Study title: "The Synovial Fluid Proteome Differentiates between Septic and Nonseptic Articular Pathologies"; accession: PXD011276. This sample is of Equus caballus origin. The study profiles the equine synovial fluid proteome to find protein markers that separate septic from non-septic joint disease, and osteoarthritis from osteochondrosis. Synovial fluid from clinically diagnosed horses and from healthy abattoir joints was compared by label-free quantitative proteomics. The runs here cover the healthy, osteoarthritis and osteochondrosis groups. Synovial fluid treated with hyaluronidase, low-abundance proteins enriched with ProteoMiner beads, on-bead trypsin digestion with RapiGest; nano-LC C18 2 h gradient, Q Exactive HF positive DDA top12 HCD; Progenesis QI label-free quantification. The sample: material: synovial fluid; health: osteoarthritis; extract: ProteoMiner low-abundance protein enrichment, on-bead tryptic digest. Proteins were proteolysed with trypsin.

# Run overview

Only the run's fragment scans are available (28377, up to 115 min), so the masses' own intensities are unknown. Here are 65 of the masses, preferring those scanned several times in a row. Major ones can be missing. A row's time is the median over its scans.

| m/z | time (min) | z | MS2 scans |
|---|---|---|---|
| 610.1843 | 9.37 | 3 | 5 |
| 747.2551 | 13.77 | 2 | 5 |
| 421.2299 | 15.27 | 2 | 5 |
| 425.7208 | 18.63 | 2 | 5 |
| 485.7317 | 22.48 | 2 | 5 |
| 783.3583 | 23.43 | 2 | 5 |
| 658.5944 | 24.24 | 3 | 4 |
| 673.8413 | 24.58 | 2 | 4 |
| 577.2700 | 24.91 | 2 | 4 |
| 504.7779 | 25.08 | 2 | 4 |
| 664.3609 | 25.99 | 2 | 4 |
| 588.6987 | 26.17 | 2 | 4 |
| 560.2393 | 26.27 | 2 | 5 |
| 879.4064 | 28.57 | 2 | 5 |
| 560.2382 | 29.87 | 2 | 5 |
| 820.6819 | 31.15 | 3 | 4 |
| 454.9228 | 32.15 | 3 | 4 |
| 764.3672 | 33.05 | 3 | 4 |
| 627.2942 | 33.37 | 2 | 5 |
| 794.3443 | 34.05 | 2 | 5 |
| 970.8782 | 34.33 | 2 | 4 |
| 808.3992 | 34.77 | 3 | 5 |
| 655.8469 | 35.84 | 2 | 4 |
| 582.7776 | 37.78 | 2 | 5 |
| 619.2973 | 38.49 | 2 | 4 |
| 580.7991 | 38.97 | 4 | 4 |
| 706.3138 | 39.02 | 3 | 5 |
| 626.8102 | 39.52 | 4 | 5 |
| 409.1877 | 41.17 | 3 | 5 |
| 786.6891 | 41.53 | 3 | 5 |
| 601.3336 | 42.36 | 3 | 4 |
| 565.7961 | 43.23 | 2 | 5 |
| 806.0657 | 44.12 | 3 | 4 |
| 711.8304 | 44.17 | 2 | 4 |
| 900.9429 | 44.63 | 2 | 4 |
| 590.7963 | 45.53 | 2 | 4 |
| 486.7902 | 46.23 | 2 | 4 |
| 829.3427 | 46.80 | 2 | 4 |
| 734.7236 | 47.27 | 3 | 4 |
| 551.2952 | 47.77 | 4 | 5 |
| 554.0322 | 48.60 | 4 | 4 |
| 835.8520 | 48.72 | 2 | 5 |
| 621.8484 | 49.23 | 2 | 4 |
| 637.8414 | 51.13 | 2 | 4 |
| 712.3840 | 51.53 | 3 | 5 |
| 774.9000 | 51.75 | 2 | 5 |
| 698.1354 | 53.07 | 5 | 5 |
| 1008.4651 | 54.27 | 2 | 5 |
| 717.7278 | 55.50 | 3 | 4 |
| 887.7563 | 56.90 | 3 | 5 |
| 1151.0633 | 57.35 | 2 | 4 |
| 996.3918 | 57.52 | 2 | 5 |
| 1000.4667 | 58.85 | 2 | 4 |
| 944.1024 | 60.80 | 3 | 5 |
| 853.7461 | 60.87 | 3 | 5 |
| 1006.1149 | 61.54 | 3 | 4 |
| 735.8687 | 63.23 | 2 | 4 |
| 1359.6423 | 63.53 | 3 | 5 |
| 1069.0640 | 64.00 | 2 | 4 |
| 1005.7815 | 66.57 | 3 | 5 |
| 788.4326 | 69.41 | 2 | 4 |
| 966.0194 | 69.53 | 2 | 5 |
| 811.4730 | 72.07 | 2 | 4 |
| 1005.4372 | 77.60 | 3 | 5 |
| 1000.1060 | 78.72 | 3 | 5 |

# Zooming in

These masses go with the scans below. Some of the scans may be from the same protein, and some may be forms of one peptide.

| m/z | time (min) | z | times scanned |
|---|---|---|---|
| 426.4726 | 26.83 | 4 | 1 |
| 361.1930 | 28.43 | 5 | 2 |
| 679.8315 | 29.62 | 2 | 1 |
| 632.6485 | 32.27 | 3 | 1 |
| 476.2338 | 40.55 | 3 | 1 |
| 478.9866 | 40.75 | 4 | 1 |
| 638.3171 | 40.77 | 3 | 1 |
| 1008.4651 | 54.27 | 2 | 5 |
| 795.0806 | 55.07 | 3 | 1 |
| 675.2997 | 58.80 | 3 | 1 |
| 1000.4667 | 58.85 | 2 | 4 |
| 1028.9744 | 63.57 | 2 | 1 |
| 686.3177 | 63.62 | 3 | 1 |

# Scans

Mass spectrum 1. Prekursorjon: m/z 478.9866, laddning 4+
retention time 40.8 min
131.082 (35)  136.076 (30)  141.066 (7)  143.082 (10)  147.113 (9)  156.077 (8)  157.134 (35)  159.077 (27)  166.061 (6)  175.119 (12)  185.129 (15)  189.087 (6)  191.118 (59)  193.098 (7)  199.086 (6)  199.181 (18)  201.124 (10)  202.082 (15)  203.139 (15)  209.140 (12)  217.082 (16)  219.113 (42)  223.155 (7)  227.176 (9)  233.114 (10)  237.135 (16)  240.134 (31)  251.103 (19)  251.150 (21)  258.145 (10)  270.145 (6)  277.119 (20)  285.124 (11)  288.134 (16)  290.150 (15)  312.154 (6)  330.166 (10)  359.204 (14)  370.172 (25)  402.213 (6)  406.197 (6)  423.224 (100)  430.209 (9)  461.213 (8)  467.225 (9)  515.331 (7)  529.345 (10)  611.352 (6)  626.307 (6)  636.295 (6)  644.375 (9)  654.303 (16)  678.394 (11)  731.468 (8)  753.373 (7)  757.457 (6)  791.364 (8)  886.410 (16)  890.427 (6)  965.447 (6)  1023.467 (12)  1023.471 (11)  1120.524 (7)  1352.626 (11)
Peak assignments: 131.082 a2, 141.066 b2-H2O, 159.077 b2, 233.114 y2, 288.134 b3-H2O, 370.172 y3, 430.209 b5-H2O, 611.352 y5, 886.410 y7, 1023.467 y8, 1352.626 y11
Proposed peptide: GTFAALSELHC(cam)DKLHVD
Conf.: 0.90

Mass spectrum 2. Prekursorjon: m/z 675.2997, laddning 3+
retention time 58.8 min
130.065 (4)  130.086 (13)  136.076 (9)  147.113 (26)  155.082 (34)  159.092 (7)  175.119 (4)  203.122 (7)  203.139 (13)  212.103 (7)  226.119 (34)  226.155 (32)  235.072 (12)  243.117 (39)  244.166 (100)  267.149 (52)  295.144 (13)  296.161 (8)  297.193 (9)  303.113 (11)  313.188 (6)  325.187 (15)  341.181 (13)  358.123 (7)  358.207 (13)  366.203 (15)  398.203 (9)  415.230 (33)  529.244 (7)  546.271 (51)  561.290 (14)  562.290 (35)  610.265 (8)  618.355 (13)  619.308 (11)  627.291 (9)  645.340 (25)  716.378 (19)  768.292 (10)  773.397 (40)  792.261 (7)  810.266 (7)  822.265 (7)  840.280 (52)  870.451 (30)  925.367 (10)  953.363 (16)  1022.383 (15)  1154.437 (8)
Peak assignments: 130.086 y1-NH3, 147.113 y1, 155.082 internal PG, 212.103 internal NP, 226.119 internal PGA, 226.155 y2-H2O, 244.166 y2, 267.149 a2, 295.144 b2, 303.113 internal MGN, 325.187 internal PGAV, 341.181 y3-NH3, 358.207 y3, 398.203 y4-NH3, 415.230 y4, 529.244 y5-NH3, 546.271 y5, 645.340 y6, 716.378 y7, 773.397 y8, 822.265 b7-H2O, 840.280 b7, 870.451 y9, 925.367 a8, 953.363 b8, 1022.383 b9-H2O, 1154.437 b10
Proposed peptide: FFDSFGDLSNPGAVMGNPK, carrying an aluminium ion in place of three protons (+23.958 Da) at an undetermined site
Conf.: 0.90

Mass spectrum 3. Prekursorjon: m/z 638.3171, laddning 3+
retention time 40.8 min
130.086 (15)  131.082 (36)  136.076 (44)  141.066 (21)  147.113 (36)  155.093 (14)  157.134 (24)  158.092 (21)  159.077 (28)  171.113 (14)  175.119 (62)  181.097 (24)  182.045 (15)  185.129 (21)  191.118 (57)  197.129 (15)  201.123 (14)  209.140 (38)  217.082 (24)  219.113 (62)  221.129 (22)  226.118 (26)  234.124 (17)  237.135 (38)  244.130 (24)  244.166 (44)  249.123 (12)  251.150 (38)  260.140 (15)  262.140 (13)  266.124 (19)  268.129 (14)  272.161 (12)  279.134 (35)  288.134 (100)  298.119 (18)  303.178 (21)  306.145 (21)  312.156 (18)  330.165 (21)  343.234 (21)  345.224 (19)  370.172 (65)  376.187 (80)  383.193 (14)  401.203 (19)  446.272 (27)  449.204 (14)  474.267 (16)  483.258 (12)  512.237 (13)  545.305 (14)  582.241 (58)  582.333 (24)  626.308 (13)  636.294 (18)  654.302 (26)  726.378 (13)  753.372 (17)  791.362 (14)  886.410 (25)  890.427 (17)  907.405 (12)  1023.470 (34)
Same neutral mass as scan 1, at another charge and at about the same time. Recurring here: scan 1's b2, y3, y7 and y8.
Peak assignments: 131.082 a2, 141.066 b2-H2O, 159.077 b2, 272.161 internal ALS, 288.134 b3-H2O, 306.145 b3, 312.156 internal LSE-H2O, 330.165 internal LSE, 370.172 y3, 401.203 internal ALSE, 483.258 y4, 512.237 y8++, 726.378 y6, 886.410 y7, 1023.470 y8
Proposed peptide: GTFAALSELHC(cam)DKLHVD
Conf.: 0.90

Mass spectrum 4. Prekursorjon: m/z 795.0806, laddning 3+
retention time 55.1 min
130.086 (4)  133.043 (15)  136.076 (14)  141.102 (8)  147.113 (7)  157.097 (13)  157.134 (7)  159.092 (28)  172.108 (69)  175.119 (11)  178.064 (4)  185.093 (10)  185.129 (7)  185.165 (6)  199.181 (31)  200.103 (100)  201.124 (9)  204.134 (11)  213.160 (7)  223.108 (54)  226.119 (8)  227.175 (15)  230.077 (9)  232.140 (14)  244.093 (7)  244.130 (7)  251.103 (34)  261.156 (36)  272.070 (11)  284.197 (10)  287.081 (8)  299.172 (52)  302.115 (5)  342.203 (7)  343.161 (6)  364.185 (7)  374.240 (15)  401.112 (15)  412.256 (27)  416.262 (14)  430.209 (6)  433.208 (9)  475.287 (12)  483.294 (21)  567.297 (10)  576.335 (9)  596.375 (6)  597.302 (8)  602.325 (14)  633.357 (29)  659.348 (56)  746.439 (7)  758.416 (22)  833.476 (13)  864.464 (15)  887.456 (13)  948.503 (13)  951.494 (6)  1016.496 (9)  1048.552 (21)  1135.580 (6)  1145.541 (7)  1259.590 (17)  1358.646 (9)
Peak assignments: 157.097 internal VG, 157.134 internal LA-CO, 159.092 W immonium, 172.108 a2, 175.119 y1, 185.129 internal LA, 185.165 internal VL-CO, 200.103 b2, 213.160 internal VL, 232.140 y2, 244.093 internal NE, 244.130 internal DK, 284.197 internal AVL, 299.172 b3, 302.115 internal WD, 343.161 internal VNE, 412.256 b4, 416.262 y4, 430.209 internal WDK, 483.294 b5, 596.375 b6, 602.325 y6, 659.348 y7, 758.416 y8, 887.456 y9, 1016.496 y10, 1145.541 y11, 1259.590 y12, 1358.646 y13
Proposed peptide: (cam)-AAVLALWDKVNEEEVGGEALGR
Conf.: 0.75

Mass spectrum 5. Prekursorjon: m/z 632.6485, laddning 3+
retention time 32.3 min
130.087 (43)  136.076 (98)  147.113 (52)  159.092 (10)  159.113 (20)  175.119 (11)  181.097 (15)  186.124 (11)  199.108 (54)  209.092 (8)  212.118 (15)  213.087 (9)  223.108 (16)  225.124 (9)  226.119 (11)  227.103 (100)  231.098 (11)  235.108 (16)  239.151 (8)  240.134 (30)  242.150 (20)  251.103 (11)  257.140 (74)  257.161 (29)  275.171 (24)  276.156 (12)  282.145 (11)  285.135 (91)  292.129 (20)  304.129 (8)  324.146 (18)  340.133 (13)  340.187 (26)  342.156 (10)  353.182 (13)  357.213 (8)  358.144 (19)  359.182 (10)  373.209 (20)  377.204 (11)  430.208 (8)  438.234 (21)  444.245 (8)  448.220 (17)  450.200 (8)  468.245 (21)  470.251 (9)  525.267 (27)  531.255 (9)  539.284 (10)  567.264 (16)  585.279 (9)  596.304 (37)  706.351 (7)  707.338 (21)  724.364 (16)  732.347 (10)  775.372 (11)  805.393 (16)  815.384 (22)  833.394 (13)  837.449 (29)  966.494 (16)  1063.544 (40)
Peak assignments: 130.087 y1-NH3, 136.076 Y immonium, 147.113 y1, 181.097 internal TP-H2O, 186.124 internal GK, 199.108 internal TP, 209.092 internal PE-H2O, 223.108 internal SY-CO, 227.103 internal PE, 242.150 internal LQ, 251.103 internal SY, 257.140 a2, 257.161 y2-H2O, 275.171 y2, 285.135 b2, 292.129 internal YQ, 324.146 b3-H2O, 340.187 internal PEL, 342.156 b3, 438.234 y3, 448.220 internal FGKD, 450.200 internal QASY, 468.245 internal PELQ, 470.251 b4, 525.267 y4, 539.284 internal PELQA, 567.264 b5-H2O, 585.279 b5, 596.304 y5, 706.351 y6-H2O, 707.338 y6-NH3, 724.364 y6, 732.347 b6, 815.384 b7-H2O, 833.394 b7, 837.449 y7, 966.494 y8, 1063.544 y9
Proposed peptide: HFGKDFTPELQASYQK
Conf.: 0.99

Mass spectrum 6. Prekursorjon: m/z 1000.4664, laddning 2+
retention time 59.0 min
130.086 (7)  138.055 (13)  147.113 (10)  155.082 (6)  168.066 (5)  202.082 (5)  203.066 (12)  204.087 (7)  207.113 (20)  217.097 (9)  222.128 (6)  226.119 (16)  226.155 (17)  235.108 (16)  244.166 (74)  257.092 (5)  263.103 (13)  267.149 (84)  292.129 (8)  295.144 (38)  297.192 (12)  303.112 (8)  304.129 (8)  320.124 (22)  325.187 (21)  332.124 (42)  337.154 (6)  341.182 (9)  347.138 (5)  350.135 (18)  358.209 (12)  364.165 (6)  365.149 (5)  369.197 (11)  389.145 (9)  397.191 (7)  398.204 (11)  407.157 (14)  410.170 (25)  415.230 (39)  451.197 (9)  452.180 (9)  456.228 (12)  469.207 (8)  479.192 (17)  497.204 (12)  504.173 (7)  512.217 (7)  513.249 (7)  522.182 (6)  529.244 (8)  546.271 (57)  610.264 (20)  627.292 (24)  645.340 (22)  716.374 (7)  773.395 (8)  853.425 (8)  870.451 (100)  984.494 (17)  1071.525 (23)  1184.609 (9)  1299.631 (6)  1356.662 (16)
Relative to scan 2, this peptide measures about 23.96 Da lighter. Recurring here: that scan's y2, y3, y4, y5, y6, y7, y8 and y9.
Peak assignments: 130.086 y1-NH3, 147.113 y1, 155.082 internal PG, 202.082 internal SN, 203.066 internal DS, 207.113 internal SF-CO, 217.097 internal SF-H2O, 226.119 internal PGA, 226.155 y2-H2O, 235.108 internal SF, 244.166 y2, 263.103 internal FD, 267.149 a2, 292.129 internal SFG, 295.144 b2, 303.112 internal MGN, 320.124 internal FGD, 325.187 internal PGAV, 332.124 internal FDS-H2O, 341.182 y3-NH3, 350.135 internal FDS, 358.209 y3, 398.204 y4-NH3, 407.157 internal DSFG, 410.170 b3, 415.230 y4, 456.228 internal PGAVM, 469.207 a4, 479.192 b4-H2O, 497.204 b4, 513.249 internal PGAVMG, 529.244 y5-NH3, 546.271 y5, 645.340 y6, 716.374 y7, 773.395 y8, 853.425 y9-NH3, 870.451 y9, 984.494 y10, 1071.525 y11, 1184.609 y12, 1299.631 y13, 1356.662 y14
Proposed peptide: FFDSFGDLSNPGAVMGNPK
Conf.: 0.99

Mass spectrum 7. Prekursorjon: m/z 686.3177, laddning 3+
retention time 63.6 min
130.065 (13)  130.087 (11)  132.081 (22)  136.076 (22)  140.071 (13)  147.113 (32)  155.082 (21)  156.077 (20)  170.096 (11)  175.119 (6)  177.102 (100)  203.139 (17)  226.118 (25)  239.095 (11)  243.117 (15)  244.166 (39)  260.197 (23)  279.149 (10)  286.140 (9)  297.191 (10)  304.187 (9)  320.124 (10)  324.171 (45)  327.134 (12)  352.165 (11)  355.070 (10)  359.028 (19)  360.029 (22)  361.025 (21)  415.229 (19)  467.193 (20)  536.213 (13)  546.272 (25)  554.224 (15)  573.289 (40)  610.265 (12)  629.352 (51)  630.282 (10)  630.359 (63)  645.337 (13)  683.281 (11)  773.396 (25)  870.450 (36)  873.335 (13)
Compared with scan 6, this peptide measures about 57.01 Da heavier. Shared peaks include scan 6's y1, y2, y4, y5, y6, y8 and y9. Shifted by that mass: that scan's b2 to 352.165, b3 to 467.193, b4 to 554.224.
Peak assignments: 130.087 y1-NH3, 147.113 y1, 155.082 internal PG, 177.102 a1, 226.118 internal PGA, 244.166 y2, 286.140 internal GDL, 320.124 internal FGD, 324.171 a2, 352.165 b2, 415.229 y4, 467.193 b3, 536.213 b4-H2O, 546.272 y5, 554.224 b4, 645.337 y6, 683.281 b5-H2O, 773.396 y8, 870.450 y9, 873.335 b7
Proposed peptide: (cam)-FFDSFGDLSNPGAVMGNPK
Conf.: 0.70

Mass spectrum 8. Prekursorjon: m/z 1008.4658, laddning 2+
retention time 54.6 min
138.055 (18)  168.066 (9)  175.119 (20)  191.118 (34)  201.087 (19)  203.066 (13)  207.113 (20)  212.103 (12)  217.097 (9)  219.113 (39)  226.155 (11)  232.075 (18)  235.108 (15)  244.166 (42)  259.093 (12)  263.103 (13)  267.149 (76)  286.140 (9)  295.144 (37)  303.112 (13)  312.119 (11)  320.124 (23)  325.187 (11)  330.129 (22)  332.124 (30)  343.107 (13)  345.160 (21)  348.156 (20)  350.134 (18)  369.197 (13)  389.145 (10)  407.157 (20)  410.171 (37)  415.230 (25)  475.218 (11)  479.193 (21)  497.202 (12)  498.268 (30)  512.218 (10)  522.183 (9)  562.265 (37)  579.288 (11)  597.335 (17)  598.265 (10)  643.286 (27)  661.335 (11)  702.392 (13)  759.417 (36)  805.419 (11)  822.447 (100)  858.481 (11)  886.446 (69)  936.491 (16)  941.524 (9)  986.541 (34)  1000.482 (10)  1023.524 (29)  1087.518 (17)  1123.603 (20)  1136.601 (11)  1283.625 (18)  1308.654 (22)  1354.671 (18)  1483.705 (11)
Against scan 6, this peptide measures about 16.00 Da heavier. The peaks in common include that scan's b2, b3, b4, y2 and y4. Shifted by that mass: scan 6's y5 to 562.265, y6 to 661.335, y9 to 886.446, y10 to 1000.482, y11 to 1087.518.
Peak assignments: 226.155 y2-H2O, 244.166 y2, 267.149 a2, 286.140 internal GDL, 295.144 b2, 320.124 internal FGD, 325.187 internal PGAV, 332.124 internal FDS-H2O, 350.134 internal FDS, 407.157 internal DSFG, 410.171 b3, 415.230 y4, 479.193 b4-H2O, 497.202 b4, 498.268 y5-CH4SO, 562.265 y5, 597.335 y6-CH4SO, 661.335 y6, 822.447 y9-CH4SO, 886.446 y9, 936.491 y10-CH4SO, 1000.482 y10, 1023.524 y11-CH4SO, 1087.518 y11, 1136.601 y12-CH4SO, 1308.654 y14-CH4SO
Proposed peptide: FFDSFGDLSNPGAVM(ox)GNPK
Conf.: 0.99

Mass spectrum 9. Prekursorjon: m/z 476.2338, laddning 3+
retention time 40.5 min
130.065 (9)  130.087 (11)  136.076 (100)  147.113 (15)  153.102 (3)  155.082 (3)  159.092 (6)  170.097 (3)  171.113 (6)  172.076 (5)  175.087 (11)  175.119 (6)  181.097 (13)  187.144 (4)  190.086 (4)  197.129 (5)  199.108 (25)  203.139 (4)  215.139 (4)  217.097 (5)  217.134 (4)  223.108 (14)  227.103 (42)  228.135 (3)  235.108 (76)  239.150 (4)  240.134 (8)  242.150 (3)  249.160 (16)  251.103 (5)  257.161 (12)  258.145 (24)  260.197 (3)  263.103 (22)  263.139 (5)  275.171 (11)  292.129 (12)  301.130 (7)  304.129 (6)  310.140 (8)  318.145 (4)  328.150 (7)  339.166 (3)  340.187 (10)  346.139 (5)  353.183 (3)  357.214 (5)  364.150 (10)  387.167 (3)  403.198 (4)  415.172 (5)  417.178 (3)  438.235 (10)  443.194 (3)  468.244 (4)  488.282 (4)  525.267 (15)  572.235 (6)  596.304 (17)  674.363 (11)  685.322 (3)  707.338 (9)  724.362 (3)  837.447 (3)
Compared with scan 5, the neutral mass is about 469.24 Da lighter. Shared peaks include that scan's y1, y2, y3, y4, y5, y6 and y7. Moved by the same mass: scan 5's b6 to 263.103 (b2 here), b7 to 364.150 (b3 here).
Peak assignments: 130.087 y1-NH3, 136.076 Y immonium, 147.113 y1, 171.113 internal TP-CO, 181.097 internal TP-H2O, 199.108 internal TP, 223.108 internal SY-CO, 227.103 internal PE, 235.108 a2, 242.150 internal LQ, 251.103 internal SY, 257.161 y2-H2O, 258.145 y2-NH3, 263.103 b2, 263.139 y4++, 275.171 y2, 292.129 internal YQ, 310.140 internal TPE-H2O, 328.150 internal TPE, 340.187 internal PEL, 346.139 b3-H2O, 364.150 b3, 438.235 y3, 443.194 b4-H2O, 468.244 internal PELQ, 525.267 y4, 572.235 b5-H2O, 596.304 y5, 685.322 b6-H2O, 707.338 y6-NH3, 724.362 y6, 837.447 y7
Proposed peptide: DFTPELQASYQK
Conf.: 0.99

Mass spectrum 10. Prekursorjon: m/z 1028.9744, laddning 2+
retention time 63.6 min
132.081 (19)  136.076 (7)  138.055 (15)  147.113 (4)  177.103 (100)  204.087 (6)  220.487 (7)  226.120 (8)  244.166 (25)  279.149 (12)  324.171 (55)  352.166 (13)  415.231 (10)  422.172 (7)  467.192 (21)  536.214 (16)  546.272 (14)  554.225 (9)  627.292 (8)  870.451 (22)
Peak assignments: 147.113 y1, 177.103 a1, 226.120 internal PGA, 244.166 y2, 324.171 a2, 352.166 b2, 415.231 y4, 467.192 b3, 536.214 b4-H2O, 546.272 y5, 554.225 b4, 870.451 y9
Proposed peptide: (cam)-FFDSFGDLSNPGAVMGNPK
Conf.: 0.40

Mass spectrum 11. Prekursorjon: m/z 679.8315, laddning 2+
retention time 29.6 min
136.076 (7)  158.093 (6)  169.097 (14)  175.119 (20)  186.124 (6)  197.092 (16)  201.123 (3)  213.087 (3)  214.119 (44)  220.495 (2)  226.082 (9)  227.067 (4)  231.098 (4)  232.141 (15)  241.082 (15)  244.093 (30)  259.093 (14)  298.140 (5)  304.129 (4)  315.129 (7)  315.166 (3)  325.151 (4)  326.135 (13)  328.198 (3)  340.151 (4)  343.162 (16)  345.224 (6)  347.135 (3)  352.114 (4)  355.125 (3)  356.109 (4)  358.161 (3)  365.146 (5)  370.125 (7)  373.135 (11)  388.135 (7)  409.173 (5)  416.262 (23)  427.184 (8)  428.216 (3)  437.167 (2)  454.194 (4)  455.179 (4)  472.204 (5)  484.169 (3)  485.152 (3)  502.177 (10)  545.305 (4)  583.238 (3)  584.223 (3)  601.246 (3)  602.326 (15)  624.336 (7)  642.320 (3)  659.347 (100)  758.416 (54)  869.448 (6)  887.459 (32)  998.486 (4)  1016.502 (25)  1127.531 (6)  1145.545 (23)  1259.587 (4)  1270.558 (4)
Peak assignments: 158.093 y1-NH3, 175.119 y1, 186.124 a2, 197.092 b2-NH3, 214.119 b2, 226.082 internal NE-H2O, 231.098 internal EE-CO, 232.141 y2, 241.082 internal EE-H2O, 244.093 internal NE, 259.093 internal EE, 315.129 internal GGEA, 315.166 a3, 325.151 b3-H2O, 326.135 b3-NH3, 328.198 y3-NH3, 340.151 internal EEV-H2O, 343.162 b3, 345.224 y3, 355.125 internal NEE-H2O, 358.161 internal EEV, 370.125 internal EEE-H2O, 373.135 internal NEE, 388.135 internal EEE, 416.262 y4, 454.194 b4-H2O, 455.179 b4-NH3, 472.204 b4, 502.177 internal NEEE, 545.305 y5, 583.238 b5-H2O, 584.223 b5-NH3, 601.246 b5, 602.326 y6, 642.320 y7-NH3, 659.347 y7, 758.416 y8, 869.448 y9-H2O, 887.459 y9, 998.486 y10-H2O, 1016.502 y10, 1127.531 b11, 1145.545 y11, 1259.587 y12
Proposed peptide: VNEEEVGGEALGR
Conf.: 0.99

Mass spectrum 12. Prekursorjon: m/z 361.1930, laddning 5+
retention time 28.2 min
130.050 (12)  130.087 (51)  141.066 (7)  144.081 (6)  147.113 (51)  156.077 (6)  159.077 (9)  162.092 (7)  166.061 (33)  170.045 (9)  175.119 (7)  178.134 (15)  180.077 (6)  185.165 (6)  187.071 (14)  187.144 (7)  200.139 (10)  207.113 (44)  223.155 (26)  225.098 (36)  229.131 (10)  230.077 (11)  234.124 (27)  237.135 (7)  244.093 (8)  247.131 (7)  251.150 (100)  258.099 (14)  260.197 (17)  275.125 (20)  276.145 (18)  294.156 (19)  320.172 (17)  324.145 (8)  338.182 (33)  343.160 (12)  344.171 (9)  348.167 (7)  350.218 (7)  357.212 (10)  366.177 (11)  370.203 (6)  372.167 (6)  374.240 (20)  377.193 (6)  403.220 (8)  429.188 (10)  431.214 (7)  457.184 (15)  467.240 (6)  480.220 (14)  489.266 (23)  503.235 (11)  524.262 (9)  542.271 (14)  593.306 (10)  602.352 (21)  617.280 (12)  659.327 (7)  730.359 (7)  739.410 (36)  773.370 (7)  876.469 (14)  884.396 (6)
Peak assignments: 130.087 y1-NH3, 147.113 y1, 185.165 a2, 244.093 internal GEG, 260.197 y2, 294.156 internal GVH, 320.172 internal LHS-H2O, 338.182 internal LHS, 343.160 internal LDN, 350.218 b3, 357.212 y3-NH3, 366.177 internal HLD, 372.167 internal HSF, 374.240 y3, 429.188 internal HSFG, 431.214 internal GVHH, 480.220 internal HLDN, 489.266 y4, 503.235 internal HHLD, 602.352 y5, 739.410 y6, 876.469 y7
Proposed peptide: VLHSFGEGVHHLDNLK
Conf.: 0.99

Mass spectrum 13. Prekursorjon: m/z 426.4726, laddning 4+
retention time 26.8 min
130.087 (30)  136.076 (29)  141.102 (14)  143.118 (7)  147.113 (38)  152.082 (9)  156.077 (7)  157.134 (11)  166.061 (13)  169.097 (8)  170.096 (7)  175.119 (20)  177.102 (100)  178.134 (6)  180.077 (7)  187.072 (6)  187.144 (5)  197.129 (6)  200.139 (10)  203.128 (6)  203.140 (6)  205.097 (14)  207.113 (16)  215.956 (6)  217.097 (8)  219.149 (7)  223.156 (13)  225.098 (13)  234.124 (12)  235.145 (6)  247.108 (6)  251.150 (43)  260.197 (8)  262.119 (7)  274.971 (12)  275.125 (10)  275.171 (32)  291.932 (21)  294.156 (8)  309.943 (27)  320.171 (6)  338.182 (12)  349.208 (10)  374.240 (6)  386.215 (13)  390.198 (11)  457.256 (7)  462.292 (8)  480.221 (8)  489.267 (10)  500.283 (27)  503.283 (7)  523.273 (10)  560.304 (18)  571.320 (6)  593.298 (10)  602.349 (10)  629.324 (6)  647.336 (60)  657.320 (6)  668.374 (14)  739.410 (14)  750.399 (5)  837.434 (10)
Compared with scan 12, the neutral mass is about 99.07 Da lighter. Recurring here: scan 12's y1, y2, y3, y4, y5 and y6. Shifted by that mass: that scan's b3 to 251.150 (b2 here).
Peak assignments: 130.087 y1-NH3, 147.113 y1, 223.156 a2, 234.124 b4-H2O++, 251.150 b2, 260.197 y2, 294.156 internal GVH, 320.171 b3-H2O, 338.182 b3, 374.240 y3, 480.221 internal HLDN, 489.267 y4, 602.349 y5, 739.410 y6
Proposed peptide: LHSFGEGVHHLDNLK
Conf.: 0.99

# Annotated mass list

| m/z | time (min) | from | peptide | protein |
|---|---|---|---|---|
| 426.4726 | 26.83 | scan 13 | LHSFGEGVHHLDNLK | HBB (or a close relative) |
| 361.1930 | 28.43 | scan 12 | VLHSFGEGVHHLDNLK | HBB (or a close relative) |
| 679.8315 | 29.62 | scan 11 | VNEEEVGGEALGR | HBB (or a close relative) |
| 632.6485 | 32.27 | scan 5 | HFGKDFTPELQASYQK | HBB (or a close relative) |
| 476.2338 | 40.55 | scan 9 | DFTPELQASYQK | HBB (or a close relative) |
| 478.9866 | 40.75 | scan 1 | GTFAALSELHC(cam)DKLHVD | HBB (or a close relative) |
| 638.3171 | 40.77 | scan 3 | GTFAALSELHC(cam)DKLHVD | HBB (or a close relative) |
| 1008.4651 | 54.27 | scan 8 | FFDSFGDLSNPGAVM(ox)GNPK | HBB (or a close relative) |
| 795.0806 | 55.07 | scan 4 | (cam)-AAVLALWDKVNEEEVGGEALGR (uncertain) | HBB (or a close relative), if the peptide is right |
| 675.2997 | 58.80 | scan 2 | FFDSFGDLSNPGAVMGNPK with an aluminium ion in place of three protons (+23.958 Da) (unlocalised) | HBB (or a close relative) |
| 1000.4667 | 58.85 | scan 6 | FFDSFGDLSNPGAVMGNPK | HBB (or a close relative) |
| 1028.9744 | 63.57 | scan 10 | (cam)-FFDSFGDLSNPGAVMGNPK (only a guess) | HBB (or a close relative), if the peptide is right |
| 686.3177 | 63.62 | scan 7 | (cam)-FFDSFGDLSNPGAVMGNPK (uncertain) | HBB (or a close relative), if the peptide is right |

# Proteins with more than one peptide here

- Scans 1, 2, 3, 5, 6, 8, 9, 11, 12 and 13: 7 peptides of Hemoglobin subunit beta (HBB, P02062). These scans cover residues 18-30, 41-59, 67-99 and 117-132 of its 146 residues. Scans 4, 7 and 10 may belong here too.